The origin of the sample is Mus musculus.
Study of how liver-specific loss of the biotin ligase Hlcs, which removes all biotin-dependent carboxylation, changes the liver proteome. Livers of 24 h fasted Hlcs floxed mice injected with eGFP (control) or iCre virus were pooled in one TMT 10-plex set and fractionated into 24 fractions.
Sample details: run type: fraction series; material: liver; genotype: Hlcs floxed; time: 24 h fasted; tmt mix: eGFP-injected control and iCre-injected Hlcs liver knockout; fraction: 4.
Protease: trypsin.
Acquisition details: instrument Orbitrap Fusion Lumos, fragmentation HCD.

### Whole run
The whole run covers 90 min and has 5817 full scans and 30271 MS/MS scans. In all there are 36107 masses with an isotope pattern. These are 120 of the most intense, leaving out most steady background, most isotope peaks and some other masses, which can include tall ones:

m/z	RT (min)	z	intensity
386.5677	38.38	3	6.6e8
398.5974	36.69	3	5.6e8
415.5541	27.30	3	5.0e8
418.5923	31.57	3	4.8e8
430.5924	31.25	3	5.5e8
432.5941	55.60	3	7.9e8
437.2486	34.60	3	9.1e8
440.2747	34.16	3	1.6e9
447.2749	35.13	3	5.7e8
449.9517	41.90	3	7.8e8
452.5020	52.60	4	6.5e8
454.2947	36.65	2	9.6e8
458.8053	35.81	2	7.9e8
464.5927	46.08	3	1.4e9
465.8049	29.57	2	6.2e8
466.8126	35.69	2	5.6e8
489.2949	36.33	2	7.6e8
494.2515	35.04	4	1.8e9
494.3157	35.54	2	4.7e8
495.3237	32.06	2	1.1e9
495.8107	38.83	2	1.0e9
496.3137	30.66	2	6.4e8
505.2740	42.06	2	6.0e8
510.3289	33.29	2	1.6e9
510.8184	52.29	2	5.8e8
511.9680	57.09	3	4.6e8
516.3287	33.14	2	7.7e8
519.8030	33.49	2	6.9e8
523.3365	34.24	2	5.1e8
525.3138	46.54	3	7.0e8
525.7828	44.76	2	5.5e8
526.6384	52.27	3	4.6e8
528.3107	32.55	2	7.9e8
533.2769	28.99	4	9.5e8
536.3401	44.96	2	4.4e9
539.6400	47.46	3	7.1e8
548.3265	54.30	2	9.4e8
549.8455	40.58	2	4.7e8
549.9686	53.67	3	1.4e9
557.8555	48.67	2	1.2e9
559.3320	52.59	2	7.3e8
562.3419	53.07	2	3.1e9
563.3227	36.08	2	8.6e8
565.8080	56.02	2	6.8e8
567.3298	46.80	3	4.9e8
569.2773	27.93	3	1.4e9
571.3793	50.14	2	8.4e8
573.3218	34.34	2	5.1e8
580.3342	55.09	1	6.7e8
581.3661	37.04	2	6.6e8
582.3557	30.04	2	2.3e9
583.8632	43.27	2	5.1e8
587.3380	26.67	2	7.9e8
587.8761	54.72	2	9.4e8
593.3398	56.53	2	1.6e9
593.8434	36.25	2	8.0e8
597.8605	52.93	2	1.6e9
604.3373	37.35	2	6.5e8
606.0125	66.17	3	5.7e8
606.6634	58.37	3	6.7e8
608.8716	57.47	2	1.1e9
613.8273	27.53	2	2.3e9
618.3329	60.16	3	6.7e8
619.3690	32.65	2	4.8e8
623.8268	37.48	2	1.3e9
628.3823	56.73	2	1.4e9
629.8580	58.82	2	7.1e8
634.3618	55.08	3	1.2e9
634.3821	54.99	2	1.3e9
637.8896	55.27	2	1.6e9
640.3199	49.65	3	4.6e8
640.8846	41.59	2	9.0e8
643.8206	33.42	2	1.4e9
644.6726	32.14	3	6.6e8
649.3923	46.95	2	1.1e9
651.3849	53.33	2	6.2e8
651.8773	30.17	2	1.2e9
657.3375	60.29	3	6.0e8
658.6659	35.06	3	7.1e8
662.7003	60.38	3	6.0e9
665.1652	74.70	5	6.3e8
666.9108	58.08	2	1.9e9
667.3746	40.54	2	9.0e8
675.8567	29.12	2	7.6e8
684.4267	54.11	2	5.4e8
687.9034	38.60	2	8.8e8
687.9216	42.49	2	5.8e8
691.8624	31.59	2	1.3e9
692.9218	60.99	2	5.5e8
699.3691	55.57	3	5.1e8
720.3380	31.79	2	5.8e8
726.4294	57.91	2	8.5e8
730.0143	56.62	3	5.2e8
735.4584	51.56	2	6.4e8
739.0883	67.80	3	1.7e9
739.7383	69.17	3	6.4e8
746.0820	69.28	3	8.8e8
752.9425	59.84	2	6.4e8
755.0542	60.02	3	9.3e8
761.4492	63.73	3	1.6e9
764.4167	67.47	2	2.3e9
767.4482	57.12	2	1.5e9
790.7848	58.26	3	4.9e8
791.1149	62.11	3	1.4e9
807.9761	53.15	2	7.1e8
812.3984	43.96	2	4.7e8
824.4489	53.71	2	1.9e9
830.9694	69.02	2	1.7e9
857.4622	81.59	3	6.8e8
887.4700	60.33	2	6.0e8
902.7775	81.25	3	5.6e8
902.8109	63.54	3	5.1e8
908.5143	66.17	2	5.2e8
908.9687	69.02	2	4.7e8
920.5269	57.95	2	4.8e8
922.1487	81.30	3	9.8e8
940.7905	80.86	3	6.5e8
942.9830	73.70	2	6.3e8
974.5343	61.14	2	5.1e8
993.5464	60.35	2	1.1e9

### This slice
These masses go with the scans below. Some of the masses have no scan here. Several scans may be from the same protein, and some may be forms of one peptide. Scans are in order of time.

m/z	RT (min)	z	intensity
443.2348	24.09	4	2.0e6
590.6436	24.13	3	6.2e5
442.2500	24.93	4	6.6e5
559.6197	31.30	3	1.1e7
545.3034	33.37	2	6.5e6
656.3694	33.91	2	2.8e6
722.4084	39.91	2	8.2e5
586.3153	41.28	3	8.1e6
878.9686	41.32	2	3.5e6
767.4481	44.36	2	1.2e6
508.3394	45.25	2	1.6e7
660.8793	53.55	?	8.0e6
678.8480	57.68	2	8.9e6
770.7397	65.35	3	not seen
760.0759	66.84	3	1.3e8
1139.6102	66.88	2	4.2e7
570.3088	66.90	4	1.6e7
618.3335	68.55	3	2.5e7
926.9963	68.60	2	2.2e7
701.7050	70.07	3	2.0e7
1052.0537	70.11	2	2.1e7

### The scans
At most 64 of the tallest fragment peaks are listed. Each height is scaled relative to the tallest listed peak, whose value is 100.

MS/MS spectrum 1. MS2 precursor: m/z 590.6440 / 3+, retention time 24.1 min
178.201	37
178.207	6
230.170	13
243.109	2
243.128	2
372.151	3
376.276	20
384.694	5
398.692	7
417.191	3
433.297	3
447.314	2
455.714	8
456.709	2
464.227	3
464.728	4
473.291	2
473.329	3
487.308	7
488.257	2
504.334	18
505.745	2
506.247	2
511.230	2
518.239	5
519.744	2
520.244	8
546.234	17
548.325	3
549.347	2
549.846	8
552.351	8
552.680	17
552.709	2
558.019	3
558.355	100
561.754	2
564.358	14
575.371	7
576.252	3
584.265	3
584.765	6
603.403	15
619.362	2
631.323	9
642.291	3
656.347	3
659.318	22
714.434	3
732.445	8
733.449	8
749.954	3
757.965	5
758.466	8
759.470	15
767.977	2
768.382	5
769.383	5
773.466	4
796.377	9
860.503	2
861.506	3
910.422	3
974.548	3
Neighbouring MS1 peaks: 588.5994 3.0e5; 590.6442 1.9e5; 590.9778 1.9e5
ID: RMEELHNQEVQK(tmt)
How sure: very high
Runners-up: none found
Source protein: Non-POU domain-containing octamer-binding protein (Nono, Q99K48)
Fragment ions: 376.276 y1 +K(tmt), 504.334 y2 +Q, 603.403 y3 +V, 732.445 y4 +E, 860.503 y5 +Q, 974.548 y6 +N, 417.191 b3 +RME, 546.234 b4 +E, 659.318 b5 +L, 796.377 b6 +H, 398.692 b6++, 910.422 b7 +N, 455.714 b7++, 519.744 b8++ +Q, 584.265 b9++ +E, 487.308 y2-NH3, 714.434 y4-H2O, 642.291 b5-NH3, 511.230 b8-NH3++, 518.239 a4, 631.323 a5, 768.382 a6, 372.151 int NQE, 230.170 tag ion, 861.506 y5 isotope

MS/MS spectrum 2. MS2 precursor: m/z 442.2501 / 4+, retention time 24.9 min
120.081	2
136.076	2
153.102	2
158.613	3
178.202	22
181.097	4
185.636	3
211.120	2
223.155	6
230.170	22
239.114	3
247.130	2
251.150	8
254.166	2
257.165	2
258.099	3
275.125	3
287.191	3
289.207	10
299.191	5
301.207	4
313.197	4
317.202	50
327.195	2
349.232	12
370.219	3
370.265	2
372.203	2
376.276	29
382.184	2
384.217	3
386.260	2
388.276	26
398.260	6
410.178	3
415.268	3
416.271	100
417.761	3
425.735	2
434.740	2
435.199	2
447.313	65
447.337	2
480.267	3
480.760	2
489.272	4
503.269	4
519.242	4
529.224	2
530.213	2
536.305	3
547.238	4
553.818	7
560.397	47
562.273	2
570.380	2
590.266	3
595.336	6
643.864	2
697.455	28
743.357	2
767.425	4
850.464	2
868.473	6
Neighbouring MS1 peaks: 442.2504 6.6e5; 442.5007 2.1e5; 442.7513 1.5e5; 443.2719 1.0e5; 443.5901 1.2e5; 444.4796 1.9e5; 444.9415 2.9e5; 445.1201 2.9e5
ID: (tmt)-SVPM(ox)GNTHHLAK(tmt)
How sure: very high
Runners-up: none found
Source protein: Importin-4 (Ipo4, Q8VI75)
Fragment ions: 376.276 y1 +K(tmt), 447.313 y2 +A, 560.397 y3 +L, 697.455 y4 +H, 349.232 y4++, 417.761 y5++ +H, 553.818 y8++ +GNT, 317.202 b1 +(tmt)-S, 416.271 b2 +V, 398.260 b2-H2O, 767.425 b6-CH4SO, 868.473 b7-CH4SO, 289.207 a1, 388.276 a2, 211.120 int TH-CO, 223.155 int HL-CO, 239.114 int TH, 247.130 int HH-CO, 251.150 int HL, 275.125 int HH, 410.178 int GNTH, 230.170 tag ion

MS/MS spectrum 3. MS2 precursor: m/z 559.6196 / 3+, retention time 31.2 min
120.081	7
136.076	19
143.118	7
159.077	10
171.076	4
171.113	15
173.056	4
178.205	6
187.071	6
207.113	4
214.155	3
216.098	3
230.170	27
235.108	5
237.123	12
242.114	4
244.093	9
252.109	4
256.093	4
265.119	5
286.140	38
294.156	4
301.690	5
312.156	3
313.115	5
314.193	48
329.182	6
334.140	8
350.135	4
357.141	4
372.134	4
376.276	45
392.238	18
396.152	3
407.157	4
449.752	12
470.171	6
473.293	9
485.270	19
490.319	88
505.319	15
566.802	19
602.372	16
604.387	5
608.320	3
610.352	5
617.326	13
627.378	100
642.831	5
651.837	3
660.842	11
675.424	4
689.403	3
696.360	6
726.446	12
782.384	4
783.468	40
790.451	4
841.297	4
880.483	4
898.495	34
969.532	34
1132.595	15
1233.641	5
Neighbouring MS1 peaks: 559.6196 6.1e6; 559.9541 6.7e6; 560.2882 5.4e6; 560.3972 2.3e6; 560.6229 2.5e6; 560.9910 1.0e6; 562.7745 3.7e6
ID: LGDASTYADGVHNK(tmt)
How sure: very high
Runners-up: none found
Source protein: Apolipoprotein A-IV (Apoa4, P06728)
Fragment ions: 376.276 y1 +K(tmt), 490.319 y2 +N, 627.378 y3 +H, 314.193 y3++, 726.446 y4 +V, 783.468 y5 +G, 392.238 y5++, 898.495 y6 +D, 449.752 y6++, 969.532 y7 +A, 485.270 y7++, 1132.595 y8 +Y, 566.802 y8++, 1233.641 y9 +T, 617.326 y9++, 660.842 y10++ +S, 696.360 y11++ +A, 782.384 y13++ +GD, 171.113 b2 +LG, 286.140 b3 +D, 473.293 y2-NH3, 610.352 y3-NH3, 880.483 y6-H2O, 608.320 y9-H2O++, 651.837 y10-H2O++, 143.118 a2, 159.077 int AS, 173.056 int GD, 187.071 int DA, 207.113 int YA-CO, 235.108 int YA, 237.123 int TY-CO, 244.093 int GDA, 252.109 int HN, 265.119 int TY, 294.156 int GVH, 350.135 int YAD, 407.157 int YADG, 136.076 imm(Y), 230.170 tag ion

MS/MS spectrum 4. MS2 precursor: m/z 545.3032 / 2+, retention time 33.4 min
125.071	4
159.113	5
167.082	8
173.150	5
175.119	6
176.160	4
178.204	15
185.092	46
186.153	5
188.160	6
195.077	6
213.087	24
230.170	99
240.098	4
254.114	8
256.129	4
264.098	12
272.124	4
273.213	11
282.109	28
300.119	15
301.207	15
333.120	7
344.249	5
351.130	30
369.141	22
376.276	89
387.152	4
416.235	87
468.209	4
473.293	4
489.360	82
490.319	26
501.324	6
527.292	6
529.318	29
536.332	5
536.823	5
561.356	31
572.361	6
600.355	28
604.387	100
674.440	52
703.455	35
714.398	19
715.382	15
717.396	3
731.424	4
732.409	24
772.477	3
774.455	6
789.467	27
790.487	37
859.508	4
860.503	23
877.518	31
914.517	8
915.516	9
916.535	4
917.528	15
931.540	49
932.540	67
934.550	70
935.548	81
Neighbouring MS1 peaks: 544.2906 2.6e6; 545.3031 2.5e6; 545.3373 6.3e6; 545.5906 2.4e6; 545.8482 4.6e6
ID: DPSSVDIK(tmt)
How sure: very high
Runners-up: none found
Source protein: Tyrosine-protein phosphatase non-receptor type 1 (Ptpn1, P35821)
Fragment ions: 376.276 y1 +K(tmt), 489.360 y2 +I, 604.387 y3 +D, 703.455 y4 +V, 790.487 y5 +S, 877.518 y6 +S, 213.087 b2 +DP, 300.119 b3 +S, 387.152 b4 +S, 772.477 y5-H2O, 859.508 y6-H2O, 195.077 b2-H2O, 282.109 b3-H2O, 369.141 b4-H2O, 468.209 b5-H2O, 185.092 a2, 272.124 a3, 230.170 tag ion

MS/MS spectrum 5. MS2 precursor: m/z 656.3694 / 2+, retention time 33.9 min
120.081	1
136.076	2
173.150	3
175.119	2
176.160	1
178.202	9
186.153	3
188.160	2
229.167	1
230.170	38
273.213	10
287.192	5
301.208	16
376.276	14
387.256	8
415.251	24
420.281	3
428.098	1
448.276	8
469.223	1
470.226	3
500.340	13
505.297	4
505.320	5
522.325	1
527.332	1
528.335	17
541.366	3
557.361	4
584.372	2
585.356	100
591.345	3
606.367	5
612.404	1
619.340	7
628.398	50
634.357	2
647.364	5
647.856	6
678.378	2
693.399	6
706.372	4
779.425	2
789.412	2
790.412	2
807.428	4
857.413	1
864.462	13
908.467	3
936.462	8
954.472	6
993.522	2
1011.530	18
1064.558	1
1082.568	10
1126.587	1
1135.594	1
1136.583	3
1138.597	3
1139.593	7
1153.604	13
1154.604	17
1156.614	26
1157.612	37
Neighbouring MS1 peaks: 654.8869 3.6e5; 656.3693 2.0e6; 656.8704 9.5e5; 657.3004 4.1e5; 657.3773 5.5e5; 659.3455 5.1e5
ID: (tmt)-AFGNSTEK(tmt)
How sure: very high
Runners-up: none found
Source protein: Ubiquitin carboxyl-terminal hydrolase 16 (Usp16, Q99LG0)
Fragment ions: 376.276 y1 +K(tmt), 505.320 y2 +E, 606.367 y3 +T, 693.399 y4 +S, 864.462 y6 +GN, 1011.530 y7 +F, 301.208 b1 +(tmt)-A, 448.276 b2 +F, 505.297 b3 +G, 619.340 b4 +N, 706.372 b5 +S, 807.428 b6 +T, 936.462 b7 +E, 790.412 y5-NH3, 993.522 y7-H2O, 789.412 b6-H2O, 273.213 a1, 420.281 a2, 591.345 a4, 678.378 a5, 779.425 a6, 908.467 a7, 647.364 precursor-H2O++, 647.856 precursor-NH3++, 120.081 imm(F), 230.170 tag ion

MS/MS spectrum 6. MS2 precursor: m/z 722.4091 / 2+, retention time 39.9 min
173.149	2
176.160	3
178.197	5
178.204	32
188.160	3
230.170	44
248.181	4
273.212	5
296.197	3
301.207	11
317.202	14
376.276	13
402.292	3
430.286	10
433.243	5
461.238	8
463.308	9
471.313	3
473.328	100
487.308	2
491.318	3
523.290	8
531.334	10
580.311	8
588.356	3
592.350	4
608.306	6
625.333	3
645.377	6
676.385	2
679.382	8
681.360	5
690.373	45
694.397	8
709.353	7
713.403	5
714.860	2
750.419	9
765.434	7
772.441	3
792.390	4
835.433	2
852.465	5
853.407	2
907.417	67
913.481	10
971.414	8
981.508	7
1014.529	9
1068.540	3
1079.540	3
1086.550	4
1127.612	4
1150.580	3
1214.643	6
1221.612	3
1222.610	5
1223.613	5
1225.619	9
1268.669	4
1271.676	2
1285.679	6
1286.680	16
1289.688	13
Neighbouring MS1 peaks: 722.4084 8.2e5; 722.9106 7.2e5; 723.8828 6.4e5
ID: (tmt)-SLTYASESK(tmt)
How sure: very high
Runners-up: none found
Source protein: Tetratricopeptide repeat protein 39C (Ttc39c, Q8VE09)
Fragment ions: 376.276 y1 +K(tmt), 463.308 y2 +S, 592.350 y3 +E, 679.382 y4 +S, 750.419 y5 +A, 913.481 y6 +Y, 1014.529 y7 +T, 1127.612 y8 +L, 317.202 b1 +(tmt)-S, 430.286 b2 +L, 531.334 b3 +T, 694.397 b4 +Y, 765.434 b5 +A, 852.465 b6 +S, 981.508 b7 +E, 1068.540 b8 +S, 676.385 b4-H2O, 402.292 a2, 713.403 precursor-H2O++, 230.170 tag ion

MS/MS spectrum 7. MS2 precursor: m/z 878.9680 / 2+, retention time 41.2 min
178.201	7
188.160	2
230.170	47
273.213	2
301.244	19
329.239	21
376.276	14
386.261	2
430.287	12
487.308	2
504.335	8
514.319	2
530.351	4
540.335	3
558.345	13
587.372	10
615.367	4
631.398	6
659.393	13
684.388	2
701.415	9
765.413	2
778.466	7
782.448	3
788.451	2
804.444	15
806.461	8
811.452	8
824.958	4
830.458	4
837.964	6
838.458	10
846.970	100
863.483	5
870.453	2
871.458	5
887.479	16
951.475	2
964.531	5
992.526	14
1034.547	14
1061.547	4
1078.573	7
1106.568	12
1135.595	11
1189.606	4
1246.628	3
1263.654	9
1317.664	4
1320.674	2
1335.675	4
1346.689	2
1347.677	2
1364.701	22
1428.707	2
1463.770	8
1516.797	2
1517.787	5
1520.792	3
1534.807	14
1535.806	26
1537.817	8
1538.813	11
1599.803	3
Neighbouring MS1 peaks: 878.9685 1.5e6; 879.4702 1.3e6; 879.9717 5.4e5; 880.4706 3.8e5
ID: (tmt)-VTQTFGENM(ox)QK(tmt)
How sure: very high
Runners-up: none found
Source protein: Apolipoprotein A-IV (Apoa4, P06728)
Fragment ions: 376.276 y1 +K(tmt), 504.335 y2 +Q, 765.413 y4 +NM(ox), 951.475 y6 +GE, 1428.707 y10, 329.239 b1 +(tmt)-V, 430.287 b2 +T, 558.345 b3 +Q, 659.393 b4 +T, 806.461 b5 +F, 863.483 b6 +G, 992.526 b7 +E, 1106.568 b8 +N, 487.308 y2-NH3, 587.372 y3-CH4SO, 701.415 y4-CH4SO, 830.458 y5-CH4SO, 887.479 y6-CH4SO, 1034.547 y7-CH4SO, 1135.595 y8-CH4SO, 1263.654 y9-CH4SO, 1364.701 y10-CH4SO, 540.335 b3-H2O, 788.451 b5-H2O, 1189.606 b9-CH4SO, 1317.664 b10-CH4SO, 301.244 a1, 530.351 a3, 631.398 a4, 778.466 a5, 964.531 a7, 1078.573 a8, 846.970 precursor-CH4SO++, 870.453 precursor-NH3++, 230.170 tag ion

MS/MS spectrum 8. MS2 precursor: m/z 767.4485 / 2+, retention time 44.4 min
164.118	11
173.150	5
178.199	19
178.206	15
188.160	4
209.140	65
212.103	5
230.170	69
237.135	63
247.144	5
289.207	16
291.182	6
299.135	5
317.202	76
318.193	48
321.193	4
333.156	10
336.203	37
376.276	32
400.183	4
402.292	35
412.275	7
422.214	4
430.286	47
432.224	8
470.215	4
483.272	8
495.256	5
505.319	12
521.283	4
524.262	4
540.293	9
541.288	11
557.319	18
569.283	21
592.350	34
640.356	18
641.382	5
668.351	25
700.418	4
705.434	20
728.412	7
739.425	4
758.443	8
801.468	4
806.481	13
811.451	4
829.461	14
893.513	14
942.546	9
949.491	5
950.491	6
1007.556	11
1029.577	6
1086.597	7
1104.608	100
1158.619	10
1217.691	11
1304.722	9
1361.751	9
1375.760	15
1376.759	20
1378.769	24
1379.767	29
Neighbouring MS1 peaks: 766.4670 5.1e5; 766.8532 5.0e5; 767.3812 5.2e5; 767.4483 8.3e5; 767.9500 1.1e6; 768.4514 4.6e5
ID: (tmt)-SLPNSTLSEK(tmt)
How sure: very high
Runners-up: none found
Source protein: Pleckstrin homology domain-containing family O member 2 (Plekho2, Q8K124)
Fragment ions: 376.276 y1 +K(tmt), 505.319 y2 +E, 592.350 y3 +S, 705.434 y4 +L, 806.481 y5 +T, 893.513 y6 +S, 1007.556 y7 +N, 1104.608 y8 +P, 1217.691 y9 +L, 317.202 b1 +(tmt)-S, 430.286 b2 +L, 641.382 b4 +PN, 728.412 b5 +S, 829.461 b6 +T, 942.546 b7 +L, 1029.577 b8 +S, 1158.619 b9 +E, 1086.597 y8-H2O, 412.275 b2-H2O, 811.451 b6-H2O, 289.207 a1, 402.292 a2, 700.418 a5, 801.468 a6, 758.443 precursor-H2O++, 212.103 int PN, 299.135 int PNS, 400.183 int PNST, 230.170 tag ion

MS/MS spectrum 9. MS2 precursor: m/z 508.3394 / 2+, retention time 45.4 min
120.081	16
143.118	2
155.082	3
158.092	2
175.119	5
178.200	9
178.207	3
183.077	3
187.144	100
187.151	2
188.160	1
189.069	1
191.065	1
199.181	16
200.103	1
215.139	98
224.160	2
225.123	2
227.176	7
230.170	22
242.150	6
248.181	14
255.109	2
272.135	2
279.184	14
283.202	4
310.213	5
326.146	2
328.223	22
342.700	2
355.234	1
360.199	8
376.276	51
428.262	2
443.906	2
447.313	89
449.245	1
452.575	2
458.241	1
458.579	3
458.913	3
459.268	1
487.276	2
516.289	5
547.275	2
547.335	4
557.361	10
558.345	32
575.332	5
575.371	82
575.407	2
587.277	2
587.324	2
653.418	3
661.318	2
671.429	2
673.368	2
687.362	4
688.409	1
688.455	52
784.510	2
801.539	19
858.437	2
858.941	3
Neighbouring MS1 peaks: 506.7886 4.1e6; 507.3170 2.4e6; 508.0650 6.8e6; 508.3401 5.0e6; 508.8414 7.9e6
ID: TLLLQAK(tmt)
How sure: very high
Runners-up: none found
Source protein: Tetratricopeptide repeat protein 39C (Ttc39c, Q8VE09)
Fragment ions: 376.276 y1 +K(tmt), 447.313 y2 +A, 575.371 y3 +Q, 688.455 y4 +L, 801.539 y5 +L, 215.139 b2 +TL, 328.223 b3 +L, 557.361 y3-H2O, 558.345 y3-NH3, 671.429 y4-NH3, 784.510 y5-NH3, 310.213 b3-H2O, 187.144 a2, 199.181 int LL-CO, 200.103 int QA, 227.176 int LL, 242.150 int LQ, 355.234 int LLQ, 230.170 tag ion

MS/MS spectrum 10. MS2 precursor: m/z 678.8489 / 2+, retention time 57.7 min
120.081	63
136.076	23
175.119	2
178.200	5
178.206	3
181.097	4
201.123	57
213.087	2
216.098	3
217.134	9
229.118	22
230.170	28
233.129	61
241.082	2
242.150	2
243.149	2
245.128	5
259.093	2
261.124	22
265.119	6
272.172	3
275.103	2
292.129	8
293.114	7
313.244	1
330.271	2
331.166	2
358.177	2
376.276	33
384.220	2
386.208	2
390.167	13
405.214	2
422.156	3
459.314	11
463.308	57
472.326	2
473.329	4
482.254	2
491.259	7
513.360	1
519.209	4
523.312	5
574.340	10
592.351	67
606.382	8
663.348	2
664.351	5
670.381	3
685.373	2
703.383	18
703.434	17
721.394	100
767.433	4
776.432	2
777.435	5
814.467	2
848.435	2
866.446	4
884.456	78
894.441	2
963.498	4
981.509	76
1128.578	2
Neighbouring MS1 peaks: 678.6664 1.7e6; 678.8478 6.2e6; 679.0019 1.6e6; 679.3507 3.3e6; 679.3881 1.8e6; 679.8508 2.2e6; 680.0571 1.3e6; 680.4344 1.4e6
ID: DLFPYEESK(tmt)
How sure: very high
Runners-up: none found
Source protein: Hepatoma-derived growth factor (Hdgf, P51859)
Fragment ions: 376.276 y1 +K(tmt), 463.308 y2 +S, 592.351 y3 +E, 721.394 y4 +E, 884.456 y5 +Y, 981.509 y6 +P, 491.259 y6++, 1128.578 y7 +F, 229.118 b2 +DL, 574.340 y3-H2O, 703.383 y4-H2O, 866.446 y5-H2O, 963.498 y6-H2O, 482.254 y6-H2O++, 358.177 b3-H2O, 201.123 a2, 217.134 int FP-CO, 233.129 int PY-CO, 241.082 int EE-H2O, 245.128 int FP, 259.093 int EE, 261.124 int PY, 265.119 int YE-CO, 275.103 int YE-H2O, 293.114 int YE, 390.167 int PYE, 422.156 int YEE, 519.209 int PYEE, 120.081 imm(F), 136.076 imm(Y), 230.170 tag ion

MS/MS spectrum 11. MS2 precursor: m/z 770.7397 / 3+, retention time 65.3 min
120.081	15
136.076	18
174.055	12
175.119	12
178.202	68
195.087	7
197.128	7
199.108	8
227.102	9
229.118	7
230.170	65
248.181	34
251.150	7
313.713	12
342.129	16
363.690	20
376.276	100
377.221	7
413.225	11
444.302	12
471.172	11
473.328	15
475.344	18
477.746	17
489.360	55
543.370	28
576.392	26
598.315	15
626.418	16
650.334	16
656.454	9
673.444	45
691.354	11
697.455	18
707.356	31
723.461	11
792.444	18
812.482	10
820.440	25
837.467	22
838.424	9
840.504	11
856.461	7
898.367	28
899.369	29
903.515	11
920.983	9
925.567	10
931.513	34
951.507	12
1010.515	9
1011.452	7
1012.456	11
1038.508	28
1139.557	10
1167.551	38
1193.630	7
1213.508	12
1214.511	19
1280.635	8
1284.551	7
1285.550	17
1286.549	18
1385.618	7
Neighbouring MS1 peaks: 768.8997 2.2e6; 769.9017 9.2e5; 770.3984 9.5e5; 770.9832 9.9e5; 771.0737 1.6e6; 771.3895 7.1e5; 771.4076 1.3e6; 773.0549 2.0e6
ID: (tmt)-GFSEGLW(diox)EIENNPTVK(tmt)
How sure: high
Runners-up: none found
Source protein: Hepatoma-derived growth factor (Hdgf, P51859)
Fragment ions: 376.276 y1 +K(tmt), 475.344 y2 +V, 576.392 y3 +T, 673.444 y4 +P, 650.334 b4, 707.356 b5 +G, 820.440 b6 +L, 1038.508 b7 +W(diox), 1167.551 b8 +E, 1280.635 b9 +I, 792.444 a6, 1010.515 a7, 1139.557 a8, 120.081 imm(F), 230.170 tag ion

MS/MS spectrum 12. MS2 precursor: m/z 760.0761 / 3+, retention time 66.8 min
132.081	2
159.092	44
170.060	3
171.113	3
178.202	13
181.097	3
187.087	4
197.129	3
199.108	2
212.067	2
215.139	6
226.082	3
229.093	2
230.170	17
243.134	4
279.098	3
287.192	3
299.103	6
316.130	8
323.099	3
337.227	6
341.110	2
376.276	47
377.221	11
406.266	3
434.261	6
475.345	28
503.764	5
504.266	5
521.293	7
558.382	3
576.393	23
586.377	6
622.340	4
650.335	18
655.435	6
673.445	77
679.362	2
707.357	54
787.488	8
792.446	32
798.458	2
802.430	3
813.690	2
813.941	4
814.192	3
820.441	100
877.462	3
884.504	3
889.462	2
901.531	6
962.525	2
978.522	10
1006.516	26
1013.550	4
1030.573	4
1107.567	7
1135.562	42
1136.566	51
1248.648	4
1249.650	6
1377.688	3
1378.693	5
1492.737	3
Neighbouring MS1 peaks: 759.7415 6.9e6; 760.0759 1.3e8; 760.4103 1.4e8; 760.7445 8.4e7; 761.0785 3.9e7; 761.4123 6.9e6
Compared with scan 11, this peptide measures about 31.99 Da lighter. The peaks in common include that scan's b4, b5, b6, y1, y2, y3 and y4. Moved by the same mass: that scan's b7 to 1006.516, b8 to 1135.562, b9 to 1248.648.
ID: (tmt)-GFSEGLWEIENNPTVK(tmt)
How sure: very high
Runners-up: none found
Source protein: Hepatoma-derived growth factor (Hdgf, P51859)
Fragment ions: 376.276 y1 +K(tmt), 475.345 y2 +V, 576.393 y3 +T, 673.445 y4 +P, 337.227 y4++, 787.488 y5 +N, 901.531 y6 +N, 1030.573 y7 +E, 287.192 b1 +(tmt)-G, 434.261 b2 +F, 521.293 b3 +S, 650.335 b4 +E, 707.357 b5 +G, 820.441 b6 +L, 1006.516 b7 +W, 1135.562 b8 +E, 1248.648 b9 +I, 1377.688 b10 +E, 558.382 y3-H2O, 655.435 y4-H2O, 884.504 y6-NH3, 1013.550 y7-NH3, 802.430 b6-H2O, 406.266 a2, 622.340 a4, 679.362 a5, 792.446 a6, 978.522 a7, 1107.567 a8, 171.113 int GL, 181.097 int PT-H2O, 199.108 int PT, 215.139 int EI-CO, 229.093 int NN, 243.134 int EI, 316.130 int WE, 159.092 imm(W), 230.170 tag ion, 1136.566 b8 isotope, 1249.650 b9 isotope, 1378.693 b10 isotope

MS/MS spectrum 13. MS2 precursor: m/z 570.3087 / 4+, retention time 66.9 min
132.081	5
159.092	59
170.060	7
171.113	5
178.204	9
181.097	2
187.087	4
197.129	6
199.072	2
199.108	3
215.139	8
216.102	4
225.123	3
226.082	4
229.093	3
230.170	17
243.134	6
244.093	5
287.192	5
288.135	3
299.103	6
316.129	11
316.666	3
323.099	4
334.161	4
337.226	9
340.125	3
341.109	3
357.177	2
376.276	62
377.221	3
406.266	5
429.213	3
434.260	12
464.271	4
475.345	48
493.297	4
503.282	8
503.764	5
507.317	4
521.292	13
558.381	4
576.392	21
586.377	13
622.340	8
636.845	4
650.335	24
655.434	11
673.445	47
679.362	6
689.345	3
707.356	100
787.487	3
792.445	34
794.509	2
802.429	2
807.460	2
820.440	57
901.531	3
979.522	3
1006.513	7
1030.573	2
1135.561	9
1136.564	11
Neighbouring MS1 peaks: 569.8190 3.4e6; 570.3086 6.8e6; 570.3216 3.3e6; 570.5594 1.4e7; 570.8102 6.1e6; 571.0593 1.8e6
Same neutral mass as scan 12, in a different charge state and at about the same time. Shared peaks include that scan's y1, y2, y3, y4, y4++, y5, y6 and y7.
ID: (tmt)-GFSEGLWEIENNPTVK(tmt)
How sure: very high
Runners-up: none found
Source protein: Hepatoma-derived growth factor (Hdgf, P51859)
Fragment ions: 376.276 y1 +K(tmt), 475.345 y2 +V, 576.392 y3 +T, 673.445 y4 +P, 337.226 y4++, 787.487 y5 +N, 901.531 y6 +N, 1030.573 y7 +E, 287.192 b1 +(tmt)-G, 434.260 b2 +F, 521.292 b3 +S, 650.335 b4 +E, 707.356 b5 +G, 820.440 b6 +L, 1006.513 b7 +W, 1135.561 b8 +E, 558.381 y3-H2O, 655.434 y4-H2O, 503.282 b3-H2O, 689.345 b5-H2O, 802.429 b6-H2O, 406.266 a2, 493.297 a3, 622.340 a4, 679.362 a5, 792.445 a6, 171.113 int GL, 181.097 int PT-H2O, 199.108 int PT, 215.139 int EI-CO, 225.123 int EI-H2O, 226.082 int EN-H2O, 229.093 int NN, 243.134 int EI, 244.093 int EN, 288.135 int WE-CO, 316.129 int WE, 357.177 int IEN, 429.213 int LWE, 159.092 imm(W), 230.170 tag ion, 1136.564 b8 isotope

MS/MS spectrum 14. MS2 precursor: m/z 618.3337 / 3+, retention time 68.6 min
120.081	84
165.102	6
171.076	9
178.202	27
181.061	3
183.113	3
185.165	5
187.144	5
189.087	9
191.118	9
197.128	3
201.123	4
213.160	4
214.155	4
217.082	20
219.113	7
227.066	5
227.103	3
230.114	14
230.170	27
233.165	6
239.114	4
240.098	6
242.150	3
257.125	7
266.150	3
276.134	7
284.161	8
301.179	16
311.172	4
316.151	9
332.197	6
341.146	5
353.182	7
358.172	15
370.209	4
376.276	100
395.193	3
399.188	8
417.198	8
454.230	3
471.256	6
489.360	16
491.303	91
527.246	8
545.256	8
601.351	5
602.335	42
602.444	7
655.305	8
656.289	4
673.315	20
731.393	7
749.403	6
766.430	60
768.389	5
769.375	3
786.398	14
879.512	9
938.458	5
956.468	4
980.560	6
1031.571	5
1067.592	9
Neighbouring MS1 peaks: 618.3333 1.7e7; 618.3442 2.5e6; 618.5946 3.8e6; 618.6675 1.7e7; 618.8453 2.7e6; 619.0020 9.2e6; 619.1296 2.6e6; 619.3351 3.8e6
ID: TDVTQQLSTLFQDK(tmt)
How sure: very high
Runners-up: none found
Source protein: Apolipoprotein A-IV (Apoa4, P06728)
Fragment ions: 376.276 y1 +K(tmt), 491.303 y2 +D, 766.430 y4 +FQ, 879.512 y5 +L, 980.560 y6 +T, 1067.592 y7 +S, 217.082 b2 +TD, 316.151 b3 +V, 417.198 b4 +T, 545.256 b5 +Q, 673.315 b6 +Q, 786.398 b7 +L, 601.351 y3-H2O, 602.335 y3-NH3, 301.179 y3-H2O++, 749.403 y4-NH3, 399.188 b4-H2O, 527.246 b5-H2O, 655.305 b6-H2O, 656.289 b6-NH3, 768.389 b7-H2O, 769.375 b7-NH3, 956.468 b9-H2O, 189.087 a2, 183.113 int VT-H2O, 201.123 int VT, 214.155 int QL-CO, 230.114 int TQ, 242.150 int QL, 257.125 int QQ, 276.134 int FQ, 358.172 int TQQ, 370.209 int QQL, 471.256 int TQQL, 120.081 imm(F), 230.170 tag ion

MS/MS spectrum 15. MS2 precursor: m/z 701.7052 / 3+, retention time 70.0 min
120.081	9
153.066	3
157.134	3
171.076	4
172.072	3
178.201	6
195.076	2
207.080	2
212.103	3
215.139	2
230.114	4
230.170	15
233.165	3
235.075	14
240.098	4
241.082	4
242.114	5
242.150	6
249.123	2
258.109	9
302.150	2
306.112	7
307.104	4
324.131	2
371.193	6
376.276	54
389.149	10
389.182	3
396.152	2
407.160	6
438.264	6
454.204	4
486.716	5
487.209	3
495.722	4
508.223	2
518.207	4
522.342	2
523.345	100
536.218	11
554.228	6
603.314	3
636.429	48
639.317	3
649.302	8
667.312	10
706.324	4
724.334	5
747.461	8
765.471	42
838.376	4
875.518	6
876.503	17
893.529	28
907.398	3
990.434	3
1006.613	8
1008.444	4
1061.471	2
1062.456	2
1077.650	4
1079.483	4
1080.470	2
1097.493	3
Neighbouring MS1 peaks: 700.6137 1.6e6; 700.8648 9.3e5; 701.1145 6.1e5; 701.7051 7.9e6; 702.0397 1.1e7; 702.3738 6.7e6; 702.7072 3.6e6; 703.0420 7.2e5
ID: M(ox)SATFIGNSTAIQELFK(tmt)
How sure: very high
Runners-up: none found
Source protein: Tubulin beta-2A chain (Tubb2a, Q7TMM9) (or a close relative)
Fragment ions: 376.276 y1 +K(tmt), 523.345 y2 +F, 636.429 y3 +L, 765.471 y4 +E, 893.529 y5 +Q, 1006.613 y6 +I, 1077.650 y7 +A, 235.075 b2 +M(ox)S, 306.112 b3 +A, 407.160 b4 +T, 554.228 b5 +F, 667.312 b6 +I, 724.334 b7 +G, 838.376 b8 +N, 1097.493 b11 +STA, 747.461 y4-H2O, 875.518 y5-H2O, 876.503 y5-NH3, 438.264 y5-H2O++, 171.076 b2-CH4SO, 242.114 b3-CH4SO, 389.149 b4-H2O, 536.218 b5-H2O, 603.314 b6-CH4SO, 649.302 b6-H2O, 706.324 b7-H2O, 907.398 b9-H2O, 1008.444 b10-H2O, 1079.483 b11-H2O, 1080.470 b11-NH3, 207.080 a2, 639.317 a6, 172.072 int GN, 230.114 int QE-CO, 240.098 int QE-H2O, 242.150 int IQ, 249.123 int TF, 258.109 int QE, 371.193 int IQE, 120.081 imm(F), 230.170 tag ion

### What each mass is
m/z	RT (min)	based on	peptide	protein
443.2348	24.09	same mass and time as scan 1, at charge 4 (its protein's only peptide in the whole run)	RMEELHNQEVQK(tmt)	Nono (rests on one peptide)
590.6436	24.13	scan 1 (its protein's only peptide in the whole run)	RMEELHNQEVQK(tmt)	Nono (rests on one peptide)
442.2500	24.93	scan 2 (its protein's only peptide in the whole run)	(tmt)-SVPM(ox)GNTHHLAK(tmt)	Ipo4 (rests on one peptide)
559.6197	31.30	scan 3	LGDASTYADGVHNK(tmt)	Apoa4
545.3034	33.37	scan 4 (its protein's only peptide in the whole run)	DPSSVDIK(tmt)	Ptpn1 (rests on one peptide)
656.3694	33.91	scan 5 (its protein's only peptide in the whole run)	(tmt)-AFGNSTEK(tmt)	Usp16 (rests on one peptide)
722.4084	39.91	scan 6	(tmt)-SLTYASESK(tmt)	Ttc39c
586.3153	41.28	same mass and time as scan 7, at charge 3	(tmt)-VTQTFGENM(ox)QK(tmt)	Apoa4
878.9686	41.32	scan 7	(tmt)-VTQTFGENM(ox)QK(tmt)	Apoa4
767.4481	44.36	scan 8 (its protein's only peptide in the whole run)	(tmt)-SLPNSTLSEK(tmt)	Plekho2 (rests on one peptide)
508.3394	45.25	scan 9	TLLLQAK(tmt)	Ttc39c
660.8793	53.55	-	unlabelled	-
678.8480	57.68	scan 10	DLFPYEESK(tmt)	Hdgf
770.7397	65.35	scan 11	(tmt)-GFSEGLW(diox)EIENNPTVK(tmt)	Hdgf
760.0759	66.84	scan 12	(tmt)-GFSEGLWEIENNPTVK(tmt)	Hdgf
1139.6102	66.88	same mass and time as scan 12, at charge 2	(tmt)-GFSEGLWEIENNPTVK(tmt)	Hdgf
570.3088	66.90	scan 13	(tmt)-GFSEGLWEIENNPTVK(tmt)	Hdgf
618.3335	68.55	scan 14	TDVTQQLSTLFQDK(tmt)	Apoa4
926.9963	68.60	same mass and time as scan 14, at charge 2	TDVTQQLSTLFQDK(tmt)	Apoa4
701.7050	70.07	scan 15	M(ox)SATFIGNSTAIQELFK(tmt)	Tubb2a (or a close relative)
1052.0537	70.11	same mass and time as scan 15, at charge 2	M(ox)SATFIGNSTAIQELFK(tmt)	Tubb2a (or a close relative)

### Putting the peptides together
- Scans 3, 7 and 14: 3 peptides of Apolipoprotein A-IV (Apoa4, P06728). These scans cover residues 52-79 and 120-130 of its 395 residues.
- Scans 6 and 9: 2 peptides of Tetratricopeptide repeat protein 39C (Ttc39c, Q8VE09). These scans cover residues 253-261 and 545-551 of its 580 residues.
- Scans 10, 11, 12 and 13: 2 peptides of Hepatoma-derived growth factor (Hdgf, P51859). These scans cover residues 62-70 and 81-96 of its 237 residues.